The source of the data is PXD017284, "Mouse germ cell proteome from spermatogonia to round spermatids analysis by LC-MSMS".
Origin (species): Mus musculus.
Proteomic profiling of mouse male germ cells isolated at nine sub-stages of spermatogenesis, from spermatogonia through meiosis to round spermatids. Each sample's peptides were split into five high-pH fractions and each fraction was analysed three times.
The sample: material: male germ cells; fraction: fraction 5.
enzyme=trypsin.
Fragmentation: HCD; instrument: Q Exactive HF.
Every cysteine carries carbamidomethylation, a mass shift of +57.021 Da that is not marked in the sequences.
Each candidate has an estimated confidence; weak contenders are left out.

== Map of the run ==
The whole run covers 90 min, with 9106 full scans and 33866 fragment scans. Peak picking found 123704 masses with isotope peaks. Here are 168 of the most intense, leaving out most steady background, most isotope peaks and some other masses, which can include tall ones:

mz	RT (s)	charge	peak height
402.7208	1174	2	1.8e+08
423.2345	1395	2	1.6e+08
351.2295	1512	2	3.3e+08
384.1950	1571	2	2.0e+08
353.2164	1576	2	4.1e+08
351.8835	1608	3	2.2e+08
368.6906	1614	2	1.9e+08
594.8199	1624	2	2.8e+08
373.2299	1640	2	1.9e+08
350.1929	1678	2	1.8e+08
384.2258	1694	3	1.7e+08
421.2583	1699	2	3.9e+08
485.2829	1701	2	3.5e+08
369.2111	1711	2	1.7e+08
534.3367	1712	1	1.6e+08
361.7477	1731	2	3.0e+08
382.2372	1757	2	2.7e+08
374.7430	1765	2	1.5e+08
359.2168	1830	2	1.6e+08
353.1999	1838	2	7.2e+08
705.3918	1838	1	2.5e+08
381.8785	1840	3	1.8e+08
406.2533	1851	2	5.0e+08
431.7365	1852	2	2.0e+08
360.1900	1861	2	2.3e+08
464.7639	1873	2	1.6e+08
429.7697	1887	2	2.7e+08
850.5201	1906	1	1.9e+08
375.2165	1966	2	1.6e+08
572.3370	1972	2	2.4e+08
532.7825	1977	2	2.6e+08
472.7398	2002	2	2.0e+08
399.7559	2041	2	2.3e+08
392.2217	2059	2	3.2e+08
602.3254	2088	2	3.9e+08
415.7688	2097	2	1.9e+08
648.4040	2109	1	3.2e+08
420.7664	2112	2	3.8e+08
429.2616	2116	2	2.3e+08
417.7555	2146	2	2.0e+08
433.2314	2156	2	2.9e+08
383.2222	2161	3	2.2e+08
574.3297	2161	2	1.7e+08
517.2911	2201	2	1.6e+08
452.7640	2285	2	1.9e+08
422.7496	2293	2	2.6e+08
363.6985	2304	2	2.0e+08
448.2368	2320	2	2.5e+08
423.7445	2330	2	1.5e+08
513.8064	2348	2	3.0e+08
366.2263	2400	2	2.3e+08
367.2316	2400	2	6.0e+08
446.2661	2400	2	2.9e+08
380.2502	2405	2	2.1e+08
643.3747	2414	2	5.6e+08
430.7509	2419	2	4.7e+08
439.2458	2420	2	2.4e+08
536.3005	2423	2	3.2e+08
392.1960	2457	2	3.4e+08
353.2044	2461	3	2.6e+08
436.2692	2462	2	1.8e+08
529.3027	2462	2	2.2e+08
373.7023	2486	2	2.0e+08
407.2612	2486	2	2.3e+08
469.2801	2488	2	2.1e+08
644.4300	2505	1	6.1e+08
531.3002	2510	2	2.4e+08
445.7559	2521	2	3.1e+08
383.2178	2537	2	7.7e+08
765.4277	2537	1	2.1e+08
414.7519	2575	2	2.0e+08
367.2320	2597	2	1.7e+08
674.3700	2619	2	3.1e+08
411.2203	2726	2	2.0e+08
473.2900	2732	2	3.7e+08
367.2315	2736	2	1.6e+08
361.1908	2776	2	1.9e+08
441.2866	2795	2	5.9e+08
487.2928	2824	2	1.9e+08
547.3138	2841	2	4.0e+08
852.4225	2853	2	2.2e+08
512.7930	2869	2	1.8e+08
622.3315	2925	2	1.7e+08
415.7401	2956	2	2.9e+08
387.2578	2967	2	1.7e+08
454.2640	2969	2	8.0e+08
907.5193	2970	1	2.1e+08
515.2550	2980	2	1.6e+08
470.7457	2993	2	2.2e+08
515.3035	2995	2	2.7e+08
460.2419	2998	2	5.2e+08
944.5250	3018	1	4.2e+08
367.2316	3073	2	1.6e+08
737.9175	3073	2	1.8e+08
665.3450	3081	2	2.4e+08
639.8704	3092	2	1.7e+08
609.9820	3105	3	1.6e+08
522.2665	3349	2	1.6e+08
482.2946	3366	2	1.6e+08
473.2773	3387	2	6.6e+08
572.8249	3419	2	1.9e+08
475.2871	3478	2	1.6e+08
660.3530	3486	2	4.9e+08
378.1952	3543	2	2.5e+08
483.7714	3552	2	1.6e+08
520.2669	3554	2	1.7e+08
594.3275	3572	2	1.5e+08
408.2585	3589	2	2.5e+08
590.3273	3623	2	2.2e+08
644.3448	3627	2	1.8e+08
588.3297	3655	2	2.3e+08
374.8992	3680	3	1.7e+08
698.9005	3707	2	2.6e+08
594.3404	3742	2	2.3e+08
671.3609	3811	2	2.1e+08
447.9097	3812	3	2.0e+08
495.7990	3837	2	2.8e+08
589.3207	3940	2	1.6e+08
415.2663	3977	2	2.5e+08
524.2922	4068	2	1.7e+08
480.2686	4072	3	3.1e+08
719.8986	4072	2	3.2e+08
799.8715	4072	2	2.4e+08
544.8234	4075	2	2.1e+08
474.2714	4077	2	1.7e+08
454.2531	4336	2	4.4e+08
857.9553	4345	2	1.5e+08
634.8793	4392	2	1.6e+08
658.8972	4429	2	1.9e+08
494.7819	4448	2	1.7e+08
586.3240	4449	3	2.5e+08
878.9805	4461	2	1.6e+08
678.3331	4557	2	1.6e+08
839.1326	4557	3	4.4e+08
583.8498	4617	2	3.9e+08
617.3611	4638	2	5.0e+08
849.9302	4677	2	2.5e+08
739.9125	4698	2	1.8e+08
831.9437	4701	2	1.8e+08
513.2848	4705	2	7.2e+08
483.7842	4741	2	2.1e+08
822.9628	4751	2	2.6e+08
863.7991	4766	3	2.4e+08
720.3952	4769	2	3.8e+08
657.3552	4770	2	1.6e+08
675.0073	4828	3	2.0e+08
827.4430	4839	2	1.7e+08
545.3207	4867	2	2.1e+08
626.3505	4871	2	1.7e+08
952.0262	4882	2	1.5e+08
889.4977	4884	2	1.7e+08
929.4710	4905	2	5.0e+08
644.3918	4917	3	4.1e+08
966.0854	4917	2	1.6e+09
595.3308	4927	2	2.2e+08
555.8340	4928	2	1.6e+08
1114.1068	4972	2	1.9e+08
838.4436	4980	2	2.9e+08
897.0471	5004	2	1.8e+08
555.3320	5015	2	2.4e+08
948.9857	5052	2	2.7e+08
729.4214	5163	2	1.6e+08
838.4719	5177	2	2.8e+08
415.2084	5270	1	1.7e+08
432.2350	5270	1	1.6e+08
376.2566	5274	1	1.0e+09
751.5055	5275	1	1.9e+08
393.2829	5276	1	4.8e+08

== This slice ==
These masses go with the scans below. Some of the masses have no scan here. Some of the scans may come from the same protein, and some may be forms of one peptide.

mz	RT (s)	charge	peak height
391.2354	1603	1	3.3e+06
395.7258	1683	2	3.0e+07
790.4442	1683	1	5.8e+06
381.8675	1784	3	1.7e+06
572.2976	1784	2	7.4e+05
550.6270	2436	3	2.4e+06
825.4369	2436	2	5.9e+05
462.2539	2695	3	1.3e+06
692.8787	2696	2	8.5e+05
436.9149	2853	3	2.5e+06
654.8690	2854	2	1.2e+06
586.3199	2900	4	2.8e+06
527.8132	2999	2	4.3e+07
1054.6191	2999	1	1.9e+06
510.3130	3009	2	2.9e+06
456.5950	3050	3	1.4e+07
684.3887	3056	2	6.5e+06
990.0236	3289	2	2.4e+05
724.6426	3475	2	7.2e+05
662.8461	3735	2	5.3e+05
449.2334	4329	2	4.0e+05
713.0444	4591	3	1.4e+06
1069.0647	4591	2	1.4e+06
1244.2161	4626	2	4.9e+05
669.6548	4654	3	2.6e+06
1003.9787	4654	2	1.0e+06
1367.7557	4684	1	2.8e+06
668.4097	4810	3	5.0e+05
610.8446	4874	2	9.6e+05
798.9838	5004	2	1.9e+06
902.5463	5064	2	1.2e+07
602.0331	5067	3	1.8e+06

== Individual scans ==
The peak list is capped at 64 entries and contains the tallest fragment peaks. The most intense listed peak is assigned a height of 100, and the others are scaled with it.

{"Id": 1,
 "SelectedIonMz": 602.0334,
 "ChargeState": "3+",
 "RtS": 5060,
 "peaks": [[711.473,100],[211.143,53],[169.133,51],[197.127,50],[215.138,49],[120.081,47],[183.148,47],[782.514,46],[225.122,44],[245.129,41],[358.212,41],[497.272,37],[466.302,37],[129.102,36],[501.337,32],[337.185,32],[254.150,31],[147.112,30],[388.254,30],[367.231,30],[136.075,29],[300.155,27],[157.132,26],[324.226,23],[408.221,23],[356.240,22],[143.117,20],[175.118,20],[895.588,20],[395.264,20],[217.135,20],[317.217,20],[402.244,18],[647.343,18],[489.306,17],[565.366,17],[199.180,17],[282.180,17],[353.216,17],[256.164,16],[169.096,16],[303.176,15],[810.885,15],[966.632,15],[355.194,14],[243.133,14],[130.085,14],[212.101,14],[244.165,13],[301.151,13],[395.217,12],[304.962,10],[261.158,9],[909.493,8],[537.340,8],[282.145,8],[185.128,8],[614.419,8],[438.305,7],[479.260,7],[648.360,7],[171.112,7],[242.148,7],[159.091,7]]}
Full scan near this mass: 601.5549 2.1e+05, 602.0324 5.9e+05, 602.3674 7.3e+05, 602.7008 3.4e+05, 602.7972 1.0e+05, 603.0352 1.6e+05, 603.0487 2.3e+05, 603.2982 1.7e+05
Marked peaks: 147.112 y1; 317.217 y3; 388.254 y4; 501.337 y5; 614.419 y6; 711.473 y7; 356.240 y7^2+; 782.514 y8; 895.588 y9; 966.632 y10; 243.133 b2; 300.155 b3; 909.493 b10; 129.102 y1-18; 130.085 y1-17; 225.122 b2-18; 282.145 b3-18; 648.360 b7-18; 215.138 a2; 242.148 int(AAV); 254.150 int(PVG); 256.164 int(AAI); 282.180 int(IAP); 301.151 int(GTAA); 324.226 int(PII); 353.216 int(AIAP); 355.194 int(PVGT); 367.231 int(GLPV); 395.264 int(IAPI); 466.302 int(PIIAA); 497.272 int(PVGTAA); 565.366 int(PIIAAV)
Top candidate: ELGLPVGTAAIAPIIAAVK
Estimated probability: 99%
Protein: Zinc phosphodiesterase ELAC protein 2 (Elac2, Q80Y81)

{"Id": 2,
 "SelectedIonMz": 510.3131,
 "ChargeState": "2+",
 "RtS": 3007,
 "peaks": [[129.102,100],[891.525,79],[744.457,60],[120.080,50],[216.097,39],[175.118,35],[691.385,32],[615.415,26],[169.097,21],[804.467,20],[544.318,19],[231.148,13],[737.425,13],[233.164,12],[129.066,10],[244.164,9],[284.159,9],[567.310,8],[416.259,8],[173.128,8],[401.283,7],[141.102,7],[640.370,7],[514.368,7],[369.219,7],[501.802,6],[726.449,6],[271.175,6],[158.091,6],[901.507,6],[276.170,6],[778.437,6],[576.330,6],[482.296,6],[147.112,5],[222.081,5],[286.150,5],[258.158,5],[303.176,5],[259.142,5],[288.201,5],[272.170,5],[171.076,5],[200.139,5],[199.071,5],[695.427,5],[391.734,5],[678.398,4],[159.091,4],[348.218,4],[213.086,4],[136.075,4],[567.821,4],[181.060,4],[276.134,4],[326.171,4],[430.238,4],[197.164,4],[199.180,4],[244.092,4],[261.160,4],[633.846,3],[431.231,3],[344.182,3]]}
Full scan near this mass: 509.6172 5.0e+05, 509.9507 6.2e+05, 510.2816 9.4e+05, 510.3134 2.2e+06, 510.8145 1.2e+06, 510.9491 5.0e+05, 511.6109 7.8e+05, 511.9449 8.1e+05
Marked peaks: 175.118 y1; 288.201 y2; 401.283 y3; 514.368 y4; 615.415 y5; 744.457 y6; 891.525 y7; 276.170 b2; 158.091 y1-17; 271.175 y2-17; 726.449 y6-18; 258.158 b2-18; 259.142 b2-17; 501.802 p-17^2+; 326.171 int(ETL-18); 344.182 int(ETL); 120.080 Imm-F
Top candidate: KFETLLLR
Estimated probability: 99%
Protein: tRNA (cytosine(72)-C(5))-methyltransferase NSUN6 (Nsun6, Q7TS68)
Probably mixed in: TNIFQIQR (2+, m/z 510.28): 216.097 b2; 303.176 y2; 416.259 y3; 544.318 y4; 691.385 y5; 804.467 y6

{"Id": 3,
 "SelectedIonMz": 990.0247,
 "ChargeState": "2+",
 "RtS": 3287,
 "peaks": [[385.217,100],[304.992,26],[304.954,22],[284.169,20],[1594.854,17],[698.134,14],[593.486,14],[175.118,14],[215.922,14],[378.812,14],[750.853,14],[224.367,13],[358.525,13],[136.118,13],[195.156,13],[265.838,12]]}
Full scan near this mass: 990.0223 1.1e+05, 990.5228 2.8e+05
Marked peaks: 284.169 y2; 1594.854 y13; 385.217 b3
Top candidate: RLDPSKYPVPENWLHK
Estimated probability: 60%
Protein: Flap endonuclease 1 (Fen1, P39749), if the peptide is right

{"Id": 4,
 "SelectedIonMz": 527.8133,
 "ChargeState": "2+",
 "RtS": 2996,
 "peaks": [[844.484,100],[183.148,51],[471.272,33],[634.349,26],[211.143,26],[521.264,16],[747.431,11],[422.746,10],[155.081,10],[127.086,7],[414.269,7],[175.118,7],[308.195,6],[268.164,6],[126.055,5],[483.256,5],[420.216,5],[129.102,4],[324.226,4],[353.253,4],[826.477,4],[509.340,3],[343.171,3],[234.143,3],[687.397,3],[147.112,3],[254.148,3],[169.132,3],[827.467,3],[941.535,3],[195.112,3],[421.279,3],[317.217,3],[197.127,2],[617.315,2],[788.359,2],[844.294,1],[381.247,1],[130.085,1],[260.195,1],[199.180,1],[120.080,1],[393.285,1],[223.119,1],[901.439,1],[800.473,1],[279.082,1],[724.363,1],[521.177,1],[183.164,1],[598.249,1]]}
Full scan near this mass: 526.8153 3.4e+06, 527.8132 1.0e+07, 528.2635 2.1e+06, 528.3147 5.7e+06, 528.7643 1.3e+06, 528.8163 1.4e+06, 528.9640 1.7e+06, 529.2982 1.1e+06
Marked peaks: 175.118 y1; 420.216 y4; 521.264 y5; 634.349 y6; 747.431 y7; 844.484 y8; 422.746 y8^2+; 941.535 y9; 471.272 y9^2+; 211.143 b2; 308.195 b3; 421.279 b4; 826.477 y8-18; 183.148 a2; 393.285 a4; 195.112 int(PP); 324.226 int(PIL)
Top candidate: LPPILTSASR
Estimated probability: 99%
Protein: Bifunctional coenzyme A synthase (Coasy, Q9DBL7)

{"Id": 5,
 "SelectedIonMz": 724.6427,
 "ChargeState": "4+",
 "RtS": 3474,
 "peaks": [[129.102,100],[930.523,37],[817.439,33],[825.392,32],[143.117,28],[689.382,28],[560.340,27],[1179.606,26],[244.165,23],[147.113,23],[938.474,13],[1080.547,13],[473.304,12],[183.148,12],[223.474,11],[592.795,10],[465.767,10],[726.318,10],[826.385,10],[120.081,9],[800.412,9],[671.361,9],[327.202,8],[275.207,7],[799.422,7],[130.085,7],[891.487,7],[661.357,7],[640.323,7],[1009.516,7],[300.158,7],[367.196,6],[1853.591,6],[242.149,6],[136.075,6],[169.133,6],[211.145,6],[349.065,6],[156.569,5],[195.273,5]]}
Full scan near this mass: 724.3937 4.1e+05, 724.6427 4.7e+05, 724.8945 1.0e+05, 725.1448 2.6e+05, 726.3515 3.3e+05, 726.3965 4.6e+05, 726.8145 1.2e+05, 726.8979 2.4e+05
Marked peaks: 147.113 y1; 275.207 y2; 473.304 y4; 560.340 y5; 689.382 y6; 817.439 y7; 930.523 y8; 465.767 y8^2+; 300.158 b3; 726.318 b7; 825.392 b8; 938.474 b9; 1009.516 b10; 1080.547 b11; 1179.606 b12; 129.102 y1-18; 130.085 y1-17; 799.422 y7-18; 800.412 y7-17; 143.117 a2; 183.148 int(PL-28); 211.145 int(PL); 242.149 int(LQ); 327.202 int(PTK)
Top candidate: AVEMHSAVIAAVKPLSSSSVLQESPTKK isolated at M+1
Estimated probability: 99%
Protein: Zinc finger CCCH domain-containing protein 11A (Zc3h11a, Q6NZF1)

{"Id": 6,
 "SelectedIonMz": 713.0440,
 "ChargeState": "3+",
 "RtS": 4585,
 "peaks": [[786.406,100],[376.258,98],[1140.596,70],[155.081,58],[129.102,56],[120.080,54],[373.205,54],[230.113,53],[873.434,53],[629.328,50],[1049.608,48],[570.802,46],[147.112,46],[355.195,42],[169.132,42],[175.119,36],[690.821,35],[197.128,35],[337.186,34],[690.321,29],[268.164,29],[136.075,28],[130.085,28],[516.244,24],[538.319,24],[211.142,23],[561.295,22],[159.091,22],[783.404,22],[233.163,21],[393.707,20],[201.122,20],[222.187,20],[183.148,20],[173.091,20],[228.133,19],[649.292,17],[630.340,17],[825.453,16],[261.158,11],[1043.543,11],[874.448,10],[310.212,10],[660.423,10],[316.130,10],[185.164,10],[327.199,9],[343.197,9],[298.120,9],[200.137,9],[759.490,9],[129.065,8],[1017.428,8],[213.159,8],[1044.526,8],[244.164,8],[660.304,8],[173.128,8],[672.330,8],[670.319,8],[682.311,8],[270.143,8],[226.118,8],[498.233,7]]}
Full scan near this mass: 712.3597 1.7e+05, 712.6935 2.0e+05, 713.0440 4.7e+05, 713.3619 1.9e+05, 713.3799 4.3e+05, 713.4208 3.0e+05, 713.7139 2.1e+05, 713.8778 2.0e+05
Marked peaks: 147.112 y1; 561.295 y5; 786.406 y7; 393.707 y7^2+; 873.434 y8; 1043.543 y10; 1140.596 y11; 570.802 y11^2+; 825.453 y16^2+; 173.091 b2; 270.143 b3; 129.102 y1-18; 130.085 y1-17; 672.330 y6-17; 155.081 b2-18; 670.319 b7-18; 783.404 b8-18; 268.164 int(PGL); 298.120 int(PMS-18); 310.212 int(LPV); 316.130 int(PMS); 355.195 int(PGLS); 516.244 int(PMSSL); 629.328 int(PMSSLL)
Top candidate: ATPMSSLLPVPGLSPQGQQTK
Estimated probability: 90%
Protein: AT-rich interactive domain-containing protein 3B (Arid3b, Q9Z1N7)

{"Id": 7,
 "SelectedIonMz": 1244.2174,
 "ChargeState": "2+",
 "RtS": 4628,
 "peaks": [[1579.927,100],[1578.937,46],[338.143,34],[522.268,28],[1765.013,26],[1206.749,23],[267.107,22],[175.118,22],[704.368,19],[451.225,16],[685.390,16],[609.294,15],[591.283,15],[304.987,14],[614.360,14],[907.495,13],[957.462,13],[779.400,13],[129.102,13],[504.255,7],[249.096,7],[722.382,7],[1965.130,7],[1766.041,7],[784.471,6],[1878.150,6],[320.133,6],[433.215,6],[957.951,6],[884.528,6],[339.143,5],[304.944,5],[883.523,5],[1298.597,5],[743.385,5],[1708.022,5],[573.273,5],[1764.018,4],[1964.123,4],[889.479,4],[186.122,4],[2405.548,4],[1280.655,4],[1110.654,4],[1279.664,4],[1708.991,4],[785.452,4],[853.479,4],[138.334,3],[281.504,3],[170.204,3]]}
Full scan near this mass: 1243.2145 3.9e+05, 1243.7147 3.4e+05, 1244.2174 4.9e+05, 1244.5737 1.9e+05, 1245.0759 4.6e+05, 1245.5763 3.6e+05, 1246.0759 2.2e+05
Marked peaks: 175.118 y1; 614.360 y5; 685.390 y6; 784.471 y7; 883.523 y8; 1206.749 y11; 1578.937 y14; 1764.018 y16; 1964.123 y18; 267.107 b2; 338.143 b3; 451.225 b4; 522.268 b5; 609.294 b6; 722.382 b7; 779.400 b8; 907.495 b9; 1279.664 b12; 249.096 b2-18; 320.133 b3-18; 433.215 b4-18; 504.255 b5-18; 591.283 b6-18; 704.368 b7-18; 889.479 b9-18; 186.122 int(GK); 884.528 y8 13C; 1579.927 y14 13C; 1765.013 y16 13C; 1965.130 y18 13C
Top candidate: EHALASLGKPFQPLLVVAPTQLR isolated at M+2
Estimated probability: 65%
Could also be: EHALASLGKPFQ[Deamidated]PLLVVAPTQLR isolated at M+1 [35%]
Protein: Zinc phosphodiesterase ELAC protein 2 (Elac2, Q80Y81)

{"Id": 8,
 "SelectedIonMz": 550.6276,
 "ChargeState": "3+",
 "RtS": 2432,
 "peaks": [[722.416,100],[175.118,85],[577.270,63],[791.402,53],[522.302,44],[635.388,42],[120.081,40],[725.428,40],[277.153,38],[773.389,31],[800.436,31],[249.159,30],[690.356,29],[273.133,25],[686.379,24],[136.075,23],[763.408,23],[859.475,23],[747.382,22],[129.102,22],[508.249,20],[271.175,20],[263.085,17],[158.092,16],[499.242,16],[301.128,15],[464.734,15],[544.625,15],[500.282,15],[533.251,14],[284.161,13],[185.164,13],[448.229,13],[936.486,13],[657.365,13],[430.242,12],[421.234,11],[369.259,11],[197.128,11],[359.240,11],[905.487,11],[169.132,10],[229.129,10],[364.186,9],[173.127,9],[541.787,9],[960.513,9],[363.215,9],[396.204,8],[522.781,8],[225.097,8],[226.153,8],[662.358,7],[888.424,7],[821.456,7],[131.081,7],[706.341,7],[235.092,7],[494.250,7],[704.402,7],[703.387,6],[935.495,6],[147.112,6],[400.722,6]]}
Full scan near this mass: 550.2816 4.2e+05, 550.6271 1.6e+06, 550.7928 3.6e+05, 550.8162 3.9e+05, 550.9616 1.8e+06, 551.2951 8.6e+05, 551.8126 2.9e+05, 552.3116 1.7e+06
Marked peaks: 175.118 y1; 359.240 y3; 522.302 y4; 635.388 y5; 722.416 y6; 859.475 y7; 430.242 y7^2+; 747.382 y12^2+; 448.229 b3; 577.270 b4; 690.356 b5; 791.402 b6; 396.204 b6^2+; 464.734 b7^2+; 508.249 b8^2+; 158.092 y1-17; 229.129 y2-17; 704.402 y6-18; 421.234 y7-18^2+; 773.389 b6-18; 499.242 b8-18^2+; 662.358 a5; 763.408 a6; 544.625 p-18^3+; 225.097 int(HS); 249.159 int(IY-28); 277.153 int(IY); 364.186 int(SIY); 136.075 Imm-Y
Top candidate: RYQEITHSIYLAR
Estimated probability: 99%
Protein: Tyrosine-protein kinase BAZ1B (Baz1b, Q9Z277)

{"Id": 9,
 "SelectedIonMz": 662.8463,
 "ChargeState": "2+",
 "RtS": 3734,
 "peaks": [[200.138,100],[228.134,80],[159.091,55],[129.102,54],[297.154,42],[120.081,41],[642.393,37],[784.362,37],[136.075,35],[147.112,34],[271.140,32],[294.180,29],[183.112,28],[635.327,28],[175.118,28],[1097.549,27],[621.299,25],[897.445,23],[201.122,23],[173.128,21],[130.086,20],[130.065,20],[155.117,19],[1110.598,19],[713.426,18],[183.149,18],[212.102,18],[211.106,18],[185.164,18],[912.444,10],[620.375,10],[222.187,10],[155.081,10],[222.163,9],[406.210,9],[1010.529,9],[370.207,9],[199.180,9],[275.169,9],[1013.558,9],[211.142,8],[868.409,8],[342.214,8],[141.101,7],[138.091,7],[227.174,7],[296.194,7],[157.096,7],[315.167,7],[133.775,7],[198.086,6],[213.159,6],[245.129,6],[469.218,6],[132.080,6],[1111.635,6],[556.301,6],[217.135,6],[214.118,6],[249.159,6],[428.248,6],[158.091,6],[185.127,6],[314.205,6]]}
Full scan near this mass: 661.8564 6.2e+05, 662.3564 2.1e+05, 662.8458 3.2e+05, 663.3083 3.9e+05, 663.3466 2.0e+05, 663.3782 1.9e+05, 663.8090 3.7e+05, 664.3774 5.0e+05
Marked peaks: 147.112 y1; 275.169 y2; 406.210 y3; 621.299 y5; 784.362 y6; 897.445 y7; 1010.529 y8; 228.134 b2; 315.167 b3; 428.248 b4; 129.102 y1-18; 130.086 y1-17; 211.106 b2-17; 297.154 b3-18; 200.138 a2; 296.194 int(LSL-18); 314.205 int(LSL); 136.075 Imm-Y
Top candidate: NLSLLYSQMQK
Estimated probability: 99%
Protein: Osteopetrosis-associated transmembrane protein 1 (Ostm1, Q8BGT0)

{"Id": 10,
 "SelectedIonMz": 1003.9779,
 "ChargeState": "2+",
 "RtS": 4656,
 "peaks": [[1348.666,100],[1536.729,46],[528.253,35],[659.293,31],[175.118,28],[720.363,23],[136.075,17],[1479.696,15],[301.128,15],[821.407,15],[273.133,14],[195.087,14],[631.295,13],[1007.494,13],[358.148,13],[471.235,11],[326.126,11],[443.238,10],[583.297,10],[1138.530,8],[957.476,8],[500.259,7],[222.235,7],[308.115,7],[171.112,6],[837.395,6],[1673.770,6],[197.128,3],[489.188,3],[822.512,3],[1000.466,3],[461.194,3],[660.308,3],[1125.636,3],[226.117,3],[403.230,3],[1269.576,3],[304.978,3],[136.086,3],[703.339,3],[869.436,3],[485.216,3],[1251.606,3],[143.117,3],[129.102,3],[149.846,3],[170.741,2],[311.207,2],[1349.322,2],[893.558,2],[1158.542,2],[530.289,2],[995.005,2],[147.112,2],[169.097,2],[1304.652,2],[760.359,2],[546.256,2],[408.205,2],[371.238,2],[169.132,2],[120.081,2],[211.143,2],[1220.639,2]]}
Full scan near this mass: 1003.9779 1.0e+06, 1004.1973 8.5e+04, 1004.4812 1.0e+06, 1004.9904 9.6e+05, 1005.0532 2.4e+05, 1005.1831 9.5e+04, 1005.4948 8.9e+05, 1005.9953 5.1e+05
Marked peaks: 175.118 y1; 403.230 y3; 720.363 y6; 821.407 y7; 1007.494 y8; 1138.530 y9; 1251.606 y10; 1348.666 y11; 1479.696 y12; 1536.729 y13; 1673.770 y14; 837.395 y14^2+; 171.112 b2; 471.235 b4; 528.253 b5; 659.293 b6; 869.436 b8; 1000.466 b9; 703.339 y6-17; 760.359 y13-17^2+; 1269.576 b11-18; 143.117 a2; 443.238 a4; 500.259 a5; 631.295 a6; 195.087 int(HG); 211.143 int(PL); 273.133 int(YH-28); 301.128 int(YH); 326.126 int(HGM); 358.148 int(YHG); 489.188 int(YHGM); 546.256 int(PGYLD); 136.075 Imm-Y
Top candidate: AVYHGMPLMWTPGYLDR
Estimated probability: 99%
Protein: Small ribosomal subunit protein mS27 (Mrps27, Q8BK72)

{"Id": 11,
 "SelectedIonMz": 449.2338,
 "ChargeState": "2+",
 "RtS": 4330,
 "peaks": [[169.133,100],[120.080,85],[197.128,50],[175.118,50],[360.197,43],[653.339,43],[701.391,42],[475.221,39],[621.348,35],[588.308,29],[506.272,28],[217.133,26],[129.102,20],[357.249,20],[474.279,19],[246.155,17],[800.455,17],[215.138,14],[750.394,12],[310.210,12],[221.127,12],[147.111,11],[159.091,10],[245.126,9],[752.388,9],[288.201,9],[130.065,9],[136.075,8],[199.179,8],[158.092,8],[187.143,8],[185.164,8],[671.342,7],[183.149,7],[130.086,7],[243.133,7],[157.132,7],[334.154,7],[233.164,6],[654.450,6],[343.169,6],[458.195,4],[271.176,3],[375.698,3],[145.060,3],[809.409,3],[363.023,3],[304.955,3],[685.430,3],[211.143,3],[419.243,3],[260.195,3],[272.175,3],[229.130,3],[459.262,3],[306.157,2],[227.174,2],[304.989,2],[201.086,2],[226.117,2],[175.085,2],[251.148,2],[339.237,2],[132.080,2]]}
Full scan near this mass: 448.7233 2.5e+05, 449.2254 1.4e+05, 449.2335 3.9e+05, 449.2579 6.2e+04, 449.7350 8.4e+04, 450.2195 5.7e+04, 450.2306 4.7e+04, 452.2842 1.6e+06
Marked peaks: 175.118 y1; 306.157 y2; 419.243 y3; 506.272 y4; 653.339 y5; 750.394 y6; 375.698 y6^2+; 245.126 b2; 158.092 y1-17; 217.133 a2; 120.080 Imm-F
Top candidate: FPFSLMR
Estimated probability: 99%
Protein: Rhomboid domain-containing protein 2 (Rhbdd2, Q8VEK2)
Probably mixed in: SGMFWLR (2+, m/z 448.72): 145.060 b2; 288.201 y2; 474.279 y3; 621.348 y4; 752.388 y5; 809.409 y6

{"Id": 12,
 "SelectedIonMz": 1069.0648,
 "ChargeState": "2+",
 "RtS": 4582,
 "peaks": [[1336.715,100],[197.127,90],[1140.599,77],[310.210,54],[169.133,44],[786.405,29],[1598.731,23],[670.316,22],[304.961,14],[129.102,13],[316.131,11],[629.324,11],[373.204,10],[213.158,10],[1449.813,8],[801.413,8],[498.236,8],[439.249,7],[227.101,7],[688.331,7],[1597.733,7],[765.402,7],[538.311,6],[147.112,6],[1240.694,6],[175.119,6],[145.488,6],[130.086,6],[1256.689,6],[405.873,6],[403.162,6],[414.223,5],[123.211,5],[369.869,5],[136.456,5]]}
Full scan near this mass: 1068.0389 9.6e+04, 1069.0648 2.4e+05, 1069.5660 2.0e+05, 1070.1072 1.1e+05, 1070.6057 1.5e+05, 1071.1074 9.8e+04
Same neutral mass as scan 6, in a different charge state and at about the same time. Shared peaks include that scan's y1, y7 and y11.
Marked peaks: 147.112 y1; 786.405 y7; 1140.599 y11; 1336.715 y13; 1449.813 y14; 688.331 b7; 801.413 b8; 129.102 y1-18; 130.086 y1-17; 670.316 b7-18; 169.133 int(PV-28); 197.127 int(PV); 310.210 int(LPV); 316.131 int(PMS); 403.162 int(PMSS)
Top candidate: ATPMSSLLPVPGLSPQGQQTK
Estimated probability: 90%
Protein: AT-rich interactive domain-containing protein 3B (Arid3b, Q9Z1N7)

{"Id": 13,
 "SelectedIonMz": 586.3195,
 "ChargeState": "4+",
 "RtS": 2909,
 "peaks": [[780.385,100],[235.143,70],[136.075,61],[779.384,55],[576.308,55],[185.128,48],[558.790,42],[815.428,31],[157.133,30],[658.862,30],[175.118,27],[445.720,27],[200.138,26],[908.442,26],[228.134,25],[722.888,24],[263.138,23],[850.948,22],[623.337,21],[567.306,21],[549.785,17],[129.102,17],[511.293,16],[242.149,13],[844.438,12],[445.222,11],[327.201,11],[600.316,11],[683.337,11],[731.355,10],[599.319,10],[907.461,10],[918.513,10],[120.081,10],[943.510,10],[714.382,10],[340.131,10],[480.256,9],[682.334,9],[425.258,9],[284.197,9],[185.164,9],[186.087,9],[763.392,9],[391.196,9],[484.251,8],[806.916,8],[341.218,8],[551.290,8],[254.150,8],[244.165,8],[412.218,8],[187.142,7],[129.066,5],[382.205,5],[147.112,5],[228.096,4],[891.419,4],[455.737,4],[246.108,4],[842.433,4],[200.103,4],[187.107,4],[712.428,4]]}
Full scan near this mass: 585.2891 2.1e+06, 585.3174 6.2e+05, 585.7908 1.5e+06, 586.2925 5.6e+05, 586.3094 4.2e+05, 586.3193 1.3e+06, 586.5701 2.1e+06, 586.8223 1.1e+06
Marked peaks: 175.118 y1; 425.258 y3; 918.513 y8; 623.337 y11^2+; 658.862 y12^2+; 722.888 y13^2+; 815.428 y15^2+; 850.948 y16^2+; 185.128 b2; 284.197 b3; 714.382 y13-17^2+; 806.916 y15-17^2+; 842.433 y16-17^2+; 157.133 a2; 228.096 int(SGT-18); 242.149 int(LAG); 246.108 int(SGT)
Top candidate: LAVSGTLAGQQAGNRPGPLEHLR
Estimated probability: 90%
Protein: AT-rich interactive domain-containing protein 3B (Arid3b, Q9Z1N7)
Probably mixed in: YVQPMASFAR (2+, m/z 585.29): 263.138 b2; 391.196 b3; 480.256 y4; 551.290 y5; 682.334 y6; 779.384 y7

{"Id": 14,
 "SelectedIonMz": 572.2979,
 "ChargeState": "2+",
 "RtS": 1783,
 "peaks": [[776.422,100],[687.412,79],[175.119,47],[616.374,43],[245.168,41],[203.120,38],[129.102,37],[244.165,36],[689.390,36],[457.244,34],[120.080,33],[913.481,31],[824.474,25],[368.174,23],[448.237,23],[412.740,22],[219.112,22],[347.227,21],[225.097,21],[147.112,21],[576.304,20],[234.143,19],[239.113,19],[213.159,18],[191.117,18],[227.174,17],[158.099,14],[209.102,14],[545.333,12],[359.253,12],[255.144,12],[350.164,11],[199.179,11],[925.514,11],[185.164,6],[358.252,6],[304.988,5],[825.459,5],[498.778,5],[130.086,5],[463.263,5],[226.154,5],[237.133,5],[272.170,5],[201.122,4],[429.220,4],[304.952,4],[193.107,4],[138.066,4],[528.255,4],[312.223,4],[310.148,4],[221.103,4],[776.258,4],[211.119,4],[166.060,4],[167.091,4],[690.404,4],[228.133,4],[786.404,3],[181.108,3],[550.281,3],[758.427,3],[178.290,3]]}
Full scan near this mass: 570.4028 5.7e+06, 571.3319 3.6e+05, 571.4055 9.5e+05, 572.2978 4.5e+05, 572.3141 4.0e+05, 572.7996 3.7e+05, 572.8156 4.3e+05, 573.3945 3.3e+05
Marked peaks: 175.119 y1; 576.304 y5; 689.390 y6; 776.422 y7; 913.481 y8; 457.244 y8^2+; 368.174 b3; 448.237 y8-18^2+; 350.164 b3-18; 550.281 b5-18; 203.120 a2
Top candidate: MVHSINLSSR
Estimated probability: 99%
Protein: TRAF3-interacting protein 1 (Traf3ip1, A0A087WQD8)

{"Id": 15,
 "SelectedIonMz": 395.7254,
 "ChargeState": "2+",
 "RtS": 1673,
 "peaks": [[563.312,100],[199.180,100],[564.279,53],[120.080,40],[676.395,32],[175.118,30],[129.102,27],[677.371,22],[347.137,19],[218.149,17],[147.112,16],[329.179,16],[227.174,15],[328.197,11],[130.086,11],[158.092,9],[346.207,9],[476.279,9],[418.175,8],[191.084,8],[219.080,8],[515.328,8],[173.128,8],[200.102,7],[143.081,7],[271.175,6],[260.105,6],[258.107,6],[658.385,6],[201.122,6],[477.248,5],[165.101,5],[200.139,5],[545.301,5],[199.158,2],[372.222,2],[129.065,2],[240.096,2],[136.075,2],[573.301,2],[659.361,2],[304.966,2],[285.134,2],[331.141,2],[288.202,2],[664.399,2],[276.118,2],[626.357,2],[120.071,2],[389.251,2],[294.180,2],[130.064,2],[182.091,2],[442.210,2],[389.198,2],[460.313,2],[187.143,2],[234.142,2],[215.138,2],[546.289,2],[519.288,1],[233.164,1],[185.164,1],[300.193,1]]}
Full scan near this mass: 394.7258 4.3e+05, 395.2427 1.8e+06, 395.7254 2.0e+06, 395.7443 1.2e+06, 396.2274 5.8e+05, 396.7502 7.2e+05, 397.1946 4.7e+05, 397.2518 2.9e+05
Marked peaks: 147.112 y1; 218.149 y2; 346.207 y3; 477.248 y4; 564.279 y5; 227.174 b2; 573.301 b5; 129.102 y1-18; 130.086 y1-17; 200.139 y2-18; 201.122 y2-17; 328.197 y3-18; 329.179 y3-17; 199.180 a2; 331.141 int(MQA); 347.137 int(SMQ); 418.175 int(SMQA)
Top candidate: LLSMQAK
Estimated probability: 99%
Protein: Tyrosine-protein kinase BAZ1B (Baz1b, Q9Z277)

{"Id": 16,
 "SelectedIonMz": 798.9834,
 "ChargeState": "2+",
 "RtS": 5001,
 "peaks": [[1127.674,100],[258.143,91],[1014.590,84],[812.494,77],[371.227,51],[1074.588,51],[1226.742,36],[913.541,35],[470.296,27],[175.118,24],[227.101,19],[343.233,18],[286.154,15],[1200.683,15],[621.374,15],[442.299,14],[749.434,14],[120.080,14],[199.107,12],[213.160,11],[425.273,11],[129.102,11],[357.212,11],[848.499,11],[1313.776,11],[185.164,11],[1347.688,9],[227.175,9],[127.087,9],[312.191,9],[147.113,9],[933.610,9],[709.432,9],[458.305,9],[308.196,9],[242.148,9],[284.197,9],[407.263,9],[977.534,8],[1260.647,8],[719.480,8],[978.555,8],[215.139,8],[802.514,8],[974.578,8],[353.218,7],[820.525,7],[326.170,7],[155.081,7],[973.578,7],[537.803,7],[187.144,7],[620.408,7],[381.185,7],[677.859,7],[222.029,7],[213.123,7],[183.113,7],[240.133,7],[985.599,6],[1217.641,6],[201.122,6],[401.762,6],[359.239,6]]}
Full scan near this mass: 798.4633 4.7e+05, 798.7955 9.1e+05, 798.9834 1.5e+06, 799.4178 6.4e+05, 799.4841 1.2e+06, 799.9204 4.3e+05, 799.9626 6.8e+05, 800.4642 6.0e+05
Marked peaks: 175.118 y1; 812.494 y8; 913.541 y9; 1014.590 y10; 1127.674 y11; 1226.742 y12; 258.143 b3; 371.227 b4; 470.296 b5; 240.133 b3-18; 353.218 b4-18; 343.233 a4; 442.299 a5; 185.164 int(LV-28); 187.144 int(LT-28); 199.107 int(TP); 213.160 int(LV); 215.139 int(LT); 227.175 int(LL); 284.197 int(GLL); 312.191 int(TPL); 357.212 int(ATLA)
Top candidate: SGLLVLTTPLATLAAR
Estimated probability: 90%
Protein: Bifunctional coenzyme A synthase (Coasy, Q9DBL7)

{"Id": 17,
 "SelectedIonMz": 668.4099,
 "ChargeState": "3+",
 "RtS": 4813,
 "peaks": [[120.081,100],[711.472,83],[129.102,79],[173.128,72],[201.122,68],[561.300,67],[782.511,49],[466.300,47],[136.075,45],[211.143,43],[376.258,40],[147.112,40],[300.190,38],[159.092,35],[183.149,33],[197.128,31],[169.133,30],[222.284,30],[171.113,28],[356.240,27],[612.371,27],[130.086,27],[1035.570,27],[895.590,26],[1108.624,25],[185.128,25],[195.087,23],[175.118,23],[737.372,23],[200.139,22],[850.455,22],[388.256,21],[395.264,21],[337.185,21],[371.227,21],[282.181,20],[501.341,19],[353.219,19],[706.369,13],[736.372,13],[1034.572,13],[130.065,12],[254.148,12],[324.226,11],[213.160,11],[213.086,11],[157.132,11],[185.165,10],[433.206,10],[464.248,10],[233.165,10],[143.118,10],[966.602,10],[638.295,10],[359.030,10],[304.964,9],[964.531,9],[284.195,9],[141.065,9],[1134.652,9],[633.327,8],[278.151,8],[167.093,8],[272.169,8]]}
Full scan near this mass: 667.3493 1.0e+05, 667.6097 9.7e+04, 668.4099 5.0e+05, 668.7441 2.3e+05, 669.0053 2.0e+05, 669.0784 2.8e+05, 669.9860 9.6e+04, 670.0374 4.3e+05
Compared with scan 1, this peptide measures about 199.13 Da heavier. The peaks in common include that scan's y1, y4, y5, y7, y7^2+, y8 and y9. Shifted by that mass: scan 1's b10 to 1108.624 (b12 here).
Marked peaks: 147.112 y1; 388.256 y4; 501.341 y5; 711.472 y7; 356.240 y7^2+; 782.511 y8; 895.590 y9; 966.602 y20^2+; 200.139 b2; 612.371 b6; 1108.624 b12; 129.102 y1-18; 130.086 y1-17; 300.190 y3-17; 371.227 y4-17; 254.148 int(PVG); 282.181 int(IAP); 284.195 int(LGL); 324.226 int(PII); 353.219 int(AIAP); 395.264 int(IAPI); 466.300 int(PIIAA)
Top candidate: AKELGLPVGTAAIAPIIAAVK
Estimated probability: 90%
Protein: Zinc phosphodiesterase ELAC protein 2 (Elac2, Q80Y81)

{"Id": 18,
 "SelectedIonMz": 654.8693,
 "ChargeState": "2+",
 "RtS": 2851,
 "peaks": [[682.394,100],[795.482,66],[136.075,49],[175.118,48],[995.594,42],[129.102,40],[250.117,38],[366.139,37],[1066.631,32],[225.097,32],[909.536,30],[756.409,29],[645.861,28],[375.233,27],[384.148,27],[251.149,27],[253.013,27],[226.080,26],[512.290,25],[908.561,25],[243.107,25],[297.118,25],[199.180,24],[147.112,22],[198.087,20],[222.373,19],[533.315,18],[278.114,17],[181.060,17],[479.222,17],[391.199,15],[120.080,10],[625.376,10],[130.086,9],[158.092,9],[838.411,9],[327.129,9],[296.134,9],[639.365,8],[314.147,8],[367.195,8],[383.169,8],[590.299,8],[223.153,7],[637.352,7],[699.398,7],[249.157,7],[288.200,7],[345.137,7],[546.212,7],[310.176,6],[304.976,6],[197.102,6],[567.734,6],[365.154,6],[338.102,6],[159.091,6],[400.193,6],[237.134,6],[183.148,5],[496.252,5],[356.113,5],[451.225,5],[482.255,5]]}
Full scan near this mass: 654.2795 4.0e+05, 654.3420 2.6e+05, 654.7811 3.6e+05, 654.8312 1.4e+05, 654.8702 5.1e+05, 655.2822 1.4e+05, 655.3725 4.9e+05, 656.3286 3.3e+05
Marked peaks: 175.118 y1; 288.200 y2; 375.233 y3; 512.290 y4; 625.376 y5; 682.394 y6; 795.482 y7; 908.561 y8; 995.594 y9; 1066.631 y10; 243.107 b2; 314.147 b3; 158.092 y1-17; 225.097 b2-18; 226.080 b2-17; 296.134 b3-18; 297.118 b3-17; 383.169 b4-18; 384.148 b4-17; 496.252 b5-18; 645.861 p-18^2+; 223.153 int(LH-28); 251.149 int(LH)
Top candidate: QNASLLGLHSIR
Estimated probability: 99%
Protein: tRNA (cytosine(72)-C(5))-methyltransferase NSUN6 (Nsun6, Q7TS68)

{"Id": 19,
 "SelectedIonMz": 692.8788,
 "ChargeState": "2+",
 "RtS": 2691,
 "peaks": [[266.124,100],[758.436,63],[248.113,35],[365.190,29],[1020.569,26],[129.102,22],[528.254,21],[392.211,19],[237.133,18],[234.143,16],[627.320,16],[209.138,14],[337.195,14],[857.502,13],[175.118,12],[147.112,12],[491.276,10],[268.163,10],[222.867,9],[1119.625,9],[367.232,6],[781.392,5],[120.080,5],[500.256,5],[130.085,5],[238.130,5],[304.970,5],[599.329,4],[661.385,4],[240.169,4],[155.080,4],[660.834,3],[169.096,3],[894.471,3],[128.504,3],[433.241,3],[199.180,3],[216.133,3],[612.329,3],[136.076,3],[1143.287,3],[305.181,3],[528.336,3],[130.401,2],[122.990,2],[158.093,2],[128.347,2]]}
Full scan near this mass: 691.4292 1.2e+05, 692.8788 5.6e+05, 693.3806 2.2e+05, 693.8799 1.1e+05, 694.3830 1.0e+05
Marked peaks: 147.112 y1; 234.143 y2; 305.181 y3; 392.211 y4; 491.276 y5; 661.385 y7; 758.436 y8; 857.502 y9; 1020.569 y10; 1119.625 y11; 266.124 b3; 365.190 b4; 528.254 b5; 627.320 b6; 781.392 b8; 894.471 b9; 129.102 y1-18; 130.085 y1-17; 216.133 y2-18; 248.113 b3-18; 238.130 a3; 337.195 a4; 500.256 a5; 599.329 a6; 155.080 int(PG); 209.138 int(HV-28); 237.133 int(HV); 268.163 int(PGI); 367.232 int(VPGI); 136.076 Imm-Y
Top candidate: GAHVYVPGIVSASK
Estimated probability: 99%
Protein: tRNA (cytosine(72)-C(5))-methyltransferase NSUN6 (Nsun6, Q7TS68)

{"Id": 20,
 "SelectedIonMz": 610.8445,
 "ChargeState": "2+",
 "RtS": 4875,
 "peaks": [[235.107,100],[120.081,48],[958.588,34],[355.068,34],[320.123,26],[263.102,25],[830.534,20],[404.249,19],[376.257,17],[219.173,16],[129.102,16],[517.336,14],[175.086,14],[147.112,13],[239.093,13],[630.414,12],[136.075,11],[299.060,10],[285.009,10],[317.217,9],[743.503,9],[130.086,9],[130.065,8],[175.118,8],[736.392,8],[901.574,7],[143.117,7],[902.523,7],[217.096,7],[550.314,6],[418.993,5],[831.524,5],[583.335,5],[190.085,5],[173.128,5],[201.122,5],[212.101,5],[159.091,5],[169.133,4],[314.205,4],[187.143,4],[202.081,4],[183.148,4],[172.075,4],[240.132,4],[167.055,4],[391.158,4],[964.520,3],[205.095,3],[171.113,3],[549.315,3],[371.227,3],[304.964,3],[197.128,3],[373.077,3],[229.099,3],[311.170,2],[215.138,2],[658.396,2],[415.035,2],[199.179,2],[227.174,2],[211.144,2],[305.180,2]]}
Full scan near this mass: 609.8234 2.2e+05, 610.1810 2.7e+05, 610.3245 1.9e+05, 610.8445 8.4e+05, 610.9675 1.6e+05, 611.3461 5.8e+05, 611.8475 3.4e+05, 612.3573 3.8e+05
Marked peaks: 147.112 y1; 317.217 y3; 404.249 y4; 517.336 y5; 630.414 y6; 743.503 y7; 830.534 y8; 901.574 y9; 958.588 y10; 263.102 b2; 320.123 b3; 391.158 b4; 129.102 y1-18; 130.086 y1-17; 235.107 a2; 143.117 int(GL-28); 171.113 int(GL); 173.128 int(SL-28); 199.179 int(LL-28); 201.122 int(SL); 205.095 int(FG); 227.174 int(LL); 314.205 int(SLL); 371.227 int(LLSG); 120.081 Imm-F
Top candidate: DFGASLLLSGLK
Estimated probability: 99%
Protein: Small ribosomal subunit protein mS27 (Mrps27, Q8BK72)

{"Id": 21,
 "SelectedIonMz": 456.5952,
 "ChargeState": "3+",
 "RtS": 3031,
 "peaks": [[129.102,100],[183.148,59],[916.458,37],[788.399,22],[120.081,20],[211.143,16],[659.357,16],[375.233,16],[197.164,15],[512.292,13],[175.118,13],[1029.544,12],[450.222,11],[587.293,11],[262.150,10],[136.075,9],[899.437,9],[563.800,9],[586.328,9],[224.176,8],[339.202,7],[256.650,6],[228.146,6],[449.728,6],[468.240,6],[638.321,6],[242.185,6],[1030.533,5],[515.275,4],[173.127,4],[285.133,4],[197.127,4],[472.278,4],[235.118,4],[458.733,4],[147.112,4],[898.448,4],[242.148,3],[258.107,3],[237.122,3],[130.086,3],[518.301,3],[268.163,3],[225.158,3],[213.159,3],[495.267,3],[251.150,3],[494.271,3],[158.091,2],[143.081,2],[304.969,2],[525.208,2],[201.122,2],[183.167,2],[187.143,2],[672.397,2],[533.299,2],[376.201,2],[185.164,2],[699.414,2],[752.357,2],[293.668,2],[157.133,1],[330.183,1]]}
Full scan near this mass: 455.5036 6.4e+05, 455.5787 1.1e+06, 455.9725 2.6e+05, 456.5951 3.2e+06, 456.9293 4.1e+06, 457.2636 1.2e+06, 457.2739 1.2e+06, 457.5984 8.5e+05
Marked peaks: 175.118 y1; 262.150 y2; 375.233 y3; 512.292 y4; 256.650 y4^2+; 659.357 y5; 330.183 y5^2+; 788.399 y6; 916.458 y7; 458.733 y7^2+; 1029.544 y8; 515.275 y8^2+; 563.800 y9^2+; 376.201 y9^3+; 242.185 b2; 158.091 y1-17; 495.267 y4-17; 898.448 y7-18; 899.437 y7-17; 449.728 y7-18^2+; 450.222 y7-17^2+; 224.176 b2-18; 225.158 b2-17; 173.127 int(LS-28); 183.148 int(LP-28); 201.122 int(LS); 211.143 int(LP); 242.148 int(IQ); 251.150 int(HL); 258.107 int(QE); 285.133 int(FH); 339.202 int(PIQ); 468.240 int(PIQE); 120.081 Imm-F
Top candidate: KLPIQEFHLSR
Estimated probability: 99%
Protein: Flap endonuclease 1 (Fen1, P39749)

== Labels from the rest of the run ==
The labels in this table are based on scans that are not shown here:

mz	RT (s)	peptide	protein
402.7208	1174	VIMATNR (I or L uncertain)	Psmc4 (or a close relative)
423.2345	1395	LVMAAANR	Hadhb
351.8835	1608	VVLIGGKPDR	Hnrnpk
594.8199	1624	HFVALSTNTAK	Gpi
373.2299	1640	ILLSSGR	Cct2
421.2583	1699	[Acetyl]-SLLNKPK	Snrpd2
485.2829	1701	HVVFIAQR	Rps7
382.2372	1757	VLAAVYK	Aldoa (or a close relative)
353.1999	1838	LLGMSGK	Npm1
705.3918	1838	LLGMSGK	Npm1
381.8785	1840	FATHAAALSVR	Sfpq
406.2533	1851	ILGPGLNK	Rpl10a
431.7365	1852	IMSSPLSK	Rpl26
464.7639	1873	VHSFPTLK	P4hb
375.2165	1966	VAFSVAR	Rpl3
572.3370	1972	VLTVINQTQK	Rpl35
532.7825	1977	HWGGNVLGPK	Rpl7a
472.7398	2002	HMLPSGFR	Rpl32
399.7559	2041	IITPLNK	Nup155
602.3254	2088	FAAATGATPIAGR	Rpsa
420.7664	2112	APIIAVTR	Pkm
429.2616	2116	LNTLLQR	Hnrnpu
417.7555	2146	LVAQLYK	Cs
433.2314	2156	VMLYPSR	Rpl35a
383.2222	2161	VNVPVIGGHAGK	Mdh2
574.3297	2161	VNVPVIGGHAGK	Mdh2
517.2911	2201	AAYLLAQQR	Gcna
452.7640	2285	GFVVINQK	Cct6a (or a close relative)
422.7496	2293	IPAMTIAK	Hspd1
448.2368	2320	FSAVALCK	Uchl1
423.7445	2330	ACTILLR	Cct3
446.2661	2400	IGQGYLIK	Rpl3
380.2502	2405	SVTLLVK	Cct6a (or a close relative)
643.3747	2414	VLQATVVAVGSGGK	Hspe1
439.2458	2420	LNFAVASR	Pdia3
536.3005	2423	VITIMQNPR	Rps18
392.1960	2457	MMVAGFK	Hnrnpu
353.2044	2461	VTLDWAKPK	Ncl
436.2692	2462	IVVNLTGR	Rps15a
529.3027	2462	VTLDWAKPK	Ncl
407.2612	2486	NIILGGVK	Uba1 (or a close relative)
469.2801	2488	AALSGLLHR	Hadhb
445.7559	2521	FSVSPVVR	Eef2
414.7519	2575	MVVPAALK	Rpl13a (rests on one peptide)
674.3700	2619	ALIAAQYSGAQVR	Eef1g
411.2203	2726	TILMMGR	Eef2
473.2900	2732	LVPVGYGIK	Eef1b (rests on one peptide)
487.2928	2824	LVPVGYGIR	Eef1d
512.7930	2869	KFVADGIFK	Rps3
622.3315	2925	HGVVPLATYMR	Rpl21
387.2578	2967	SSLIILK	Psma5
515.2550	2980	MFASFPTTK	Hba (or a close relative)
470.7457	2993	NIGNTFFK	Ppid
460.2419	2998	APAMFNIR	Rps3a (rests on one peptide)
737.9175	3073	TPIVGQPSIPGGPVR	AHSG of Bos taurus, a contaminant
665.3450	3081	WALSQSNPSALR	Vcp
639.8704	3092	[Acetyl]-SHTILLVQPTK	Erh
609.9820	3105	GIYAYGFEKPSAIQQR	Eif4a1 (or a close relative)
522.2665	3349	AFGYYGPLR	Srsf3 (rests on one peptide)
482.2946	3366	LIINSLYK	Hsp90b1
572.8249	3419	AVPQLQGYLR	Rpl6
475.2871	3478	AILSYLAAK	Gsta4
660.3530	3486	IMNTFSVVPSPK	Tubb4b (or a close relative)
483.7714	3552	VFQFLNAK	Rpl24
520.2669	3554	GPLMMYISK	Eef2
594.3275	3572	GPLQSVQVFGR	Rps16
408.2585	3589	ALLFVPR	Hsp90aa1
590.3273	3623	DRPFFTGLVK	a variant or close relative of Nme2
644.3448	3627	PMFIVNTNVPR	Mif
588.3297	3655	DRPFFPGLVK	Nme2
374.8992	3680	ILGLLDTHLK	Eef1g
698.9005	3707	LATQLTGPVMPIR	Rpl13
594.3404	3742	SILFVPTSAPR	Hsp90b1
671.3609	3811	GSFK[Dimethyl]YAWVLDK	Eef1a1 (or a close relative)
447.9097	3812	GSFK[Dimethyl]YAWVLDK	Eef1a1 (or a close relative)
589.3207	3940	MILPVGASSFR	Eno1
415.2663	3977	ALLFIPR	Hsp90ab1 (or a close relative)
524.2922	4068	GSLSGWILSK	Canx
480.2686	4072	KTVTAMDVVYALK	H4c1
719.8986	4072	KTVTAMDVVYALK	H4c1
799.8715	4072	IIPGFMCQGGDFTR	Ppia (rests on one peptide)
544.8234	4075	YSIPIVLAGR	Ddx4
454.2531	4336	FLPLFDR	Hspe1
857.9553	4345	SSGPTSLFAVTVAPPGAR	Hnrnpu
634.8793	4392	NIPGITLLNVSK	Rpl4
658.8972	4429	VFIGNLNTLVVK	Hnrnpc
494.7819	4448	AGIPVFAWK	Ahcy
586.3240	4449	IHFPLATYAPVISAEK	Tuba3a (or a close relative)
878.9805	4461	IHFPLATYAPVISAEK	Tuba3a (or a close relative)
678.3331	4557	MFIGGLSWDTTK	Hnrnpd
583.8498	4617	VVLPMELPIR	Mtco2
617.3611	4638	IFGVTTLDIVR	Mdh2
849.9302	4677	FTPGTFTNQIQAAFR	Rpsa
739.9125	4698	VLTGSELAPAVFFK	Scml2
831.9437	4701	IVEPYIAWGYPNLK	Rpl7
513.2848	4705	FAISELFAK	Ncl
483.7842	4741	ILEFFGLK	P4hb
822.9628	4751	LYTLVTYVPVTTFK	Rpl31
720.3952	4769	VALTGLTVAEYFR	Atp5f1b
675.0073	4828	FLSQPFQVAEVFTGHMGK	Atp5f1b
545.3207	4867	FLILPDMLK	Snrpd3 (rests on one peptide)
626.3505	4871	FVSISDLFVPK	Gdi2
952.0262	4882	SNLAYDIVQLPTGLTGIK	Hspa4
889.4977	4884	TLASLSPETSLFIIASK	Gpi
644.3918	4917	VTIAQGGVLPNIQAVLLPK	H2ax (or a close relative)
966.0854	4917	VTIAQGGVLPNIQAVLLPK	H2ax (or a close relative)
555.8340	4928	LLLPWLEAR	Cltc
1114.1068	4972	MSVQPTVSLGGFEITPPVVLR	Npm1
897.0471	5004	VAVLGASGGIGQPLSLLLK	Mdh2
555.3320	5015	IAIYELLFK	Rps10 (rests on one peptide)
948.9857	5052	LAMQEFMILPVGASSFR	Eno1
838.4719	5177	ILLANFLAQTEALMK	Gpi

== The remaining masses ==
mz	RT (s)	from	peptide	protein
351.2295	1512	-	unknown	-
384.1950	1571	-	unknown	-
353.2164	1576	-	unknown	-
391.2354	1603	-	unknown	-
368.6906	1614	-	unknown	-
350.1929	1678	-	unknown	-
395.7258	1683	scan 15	LLSMQAK	Baz1b
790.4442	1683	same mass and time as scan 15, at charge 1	LLSMQAK	Baz1b
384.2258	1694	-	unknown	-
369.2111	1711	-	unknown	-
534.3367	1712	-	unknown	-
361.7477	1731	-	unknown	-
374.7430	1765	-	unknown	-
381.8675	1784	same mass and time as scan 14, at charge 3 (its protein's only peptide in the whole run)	MVHSINLSSR	Traf3ip1 (rests on one peptide)
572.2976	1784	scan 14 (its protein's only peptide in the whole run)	MVHSINLSSR	Traf3ip1 (rests on one peptide)
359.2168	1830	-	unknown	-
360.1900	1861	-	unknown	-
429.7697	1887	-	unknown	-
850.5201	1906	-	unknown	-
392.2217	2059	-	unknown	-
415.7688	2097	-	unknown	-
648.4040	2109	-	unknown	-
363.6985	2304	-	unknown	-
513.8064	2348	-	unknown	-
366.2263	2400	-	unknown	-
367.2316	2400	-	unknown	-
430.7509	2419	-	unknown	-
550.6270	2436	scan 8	RYQEITHSIYLAR	Baz1b
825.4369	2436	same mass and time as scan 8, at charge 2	RYQEITHSIYLAR	Baz1b
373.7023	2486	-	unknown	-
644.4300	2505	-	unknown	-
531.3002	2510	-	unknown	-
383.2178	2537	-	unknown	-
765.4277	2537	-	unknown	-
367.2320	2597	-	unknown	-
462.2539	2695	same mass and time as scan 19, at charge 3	GAHVYVPGIVSASK	Nsun6
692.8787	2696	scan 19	GAHVYVPGIVSASK	Nsun6
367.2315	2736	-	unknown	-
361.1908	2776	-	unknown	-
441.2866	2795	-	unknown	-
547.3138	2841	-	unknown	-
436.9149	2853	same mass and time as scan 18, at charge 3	QNASLLGLHSIR	Nsun6
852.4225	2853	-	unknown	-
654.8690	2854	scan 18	QNASLLGLHSIR	Nsun6
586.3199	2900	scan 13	LAVSGTLAGQQAGNRPGPLEHLR	Arid3b
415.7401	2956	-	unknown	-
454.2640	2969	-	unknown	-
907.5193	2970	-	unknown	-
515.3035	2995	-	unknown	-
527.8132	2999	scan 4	LPPILTSASR	Coasy
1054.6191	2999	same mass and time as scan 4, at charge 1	LPPILTSASR	Coasy
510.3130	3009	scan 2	KFETLLLR	Nsun6
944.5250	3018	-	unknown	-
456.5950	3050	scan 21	KLPIQEFHLSR	Fen1
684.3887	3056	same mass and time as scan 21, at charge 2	KLPIQEFHLSR	Fen1
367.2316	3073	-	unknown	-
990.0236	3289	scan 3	RLDPSKYPVPENWLHK (uncertain)	Fen1, if the peptide is right
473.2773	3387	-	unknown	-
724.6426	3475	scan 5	AVEMHSAVIAAVKPLSSSSVLQESPTKK isolated at M+1	Zc3h11a
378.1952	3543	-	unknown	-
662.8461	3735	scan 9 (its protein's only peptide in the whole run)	NLSLLYSQMQK	Ostm1 (rests on one peptide)
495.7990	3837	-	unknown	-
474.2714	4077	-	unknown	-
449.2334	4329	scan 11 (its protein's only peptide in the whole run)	FPFSLMR	Rhbdd2 (rests on one peptide)
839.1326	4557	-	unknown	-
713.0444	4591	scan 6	ATPMSSLLPVPGLSPQGQQTK	Arid3b
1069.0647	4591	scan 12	ATPMSSLLPVPGLSPQGQQTK	Arid3b
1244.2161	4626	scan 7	EHALASLGKPFQPLLVVAPTQLR isolated at M+2 (uncertain)	Elac2
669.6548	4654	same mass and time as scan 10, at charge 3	AVYHGMPLMWTPGYLDR	Mrps27
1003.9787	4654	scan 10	AVYHGMPLMWTPGYLDR	Mrps27
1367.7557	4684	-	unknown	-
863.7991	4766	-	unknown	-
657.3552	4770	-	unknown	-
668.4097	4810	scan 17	AKELGLPVGTAAIAPIIAAVK	Elac2
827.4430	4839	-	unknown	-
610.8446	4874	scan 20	DFGASLLLSGLK	Mrps27
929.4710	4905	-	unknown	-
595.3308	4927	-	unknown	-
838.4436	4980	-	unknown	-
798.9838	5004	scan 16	SGLLVLTTPLATLAAR	Coasy
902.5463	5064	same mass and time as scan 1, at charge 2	ELGLPVGTAAIAPIIAAVK	Elac2
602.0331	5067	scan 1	ELGLPVGTAAIAPIIAAVK	Elac2
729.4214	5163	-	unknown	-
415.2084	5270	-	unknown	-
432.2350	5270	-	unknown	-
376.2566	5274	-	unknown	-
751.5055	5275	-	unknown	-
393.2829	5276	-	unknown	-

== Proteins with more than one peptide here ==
- Scans 1, 7 and 17: 3 peptides of Zinc phosphodiesterase ELAC protein 2 (Elac2, Q80Y81). These scans cover residues 255-275 and 559-581 of its 831 residues.
- Scans 2, 18 and 19: 3 peptides of tRNA (cytosine(72)-C(5))-methyltransferase NSUN6 (Nsun6, Q7TS68). These scans cover residues 38-45, 127-140 and 277-288 of its 476 residues.
- Scans 4 and 16: 2 peptides of Bifunctional coenzyme A synthase (Coasy, Q9DBL7). These scans cover residues 6-31 of its 563 residues.
- Scans 6, 12 and 13: 2 peptides of AT-rich interactive domain-containing protein 3B (Arid3b, Q9Z1N7). These scans cover residues 132-152 and 409-431 of its 568 residues.
- Scans 8 and 15: 2 peptides of Tyrosine-protein kinase BAZ1B (Baz1b, Q9Z277). These scans cover residues 848-854 and 1024-1036 of its 1479 residues.
- Scans 10 and 20: 2 peptides of Small ribosomal subunit protein mS27 (Mrps27, Q8BK72). These scans cover residues 203-214 and 242-258 of its 415 residues.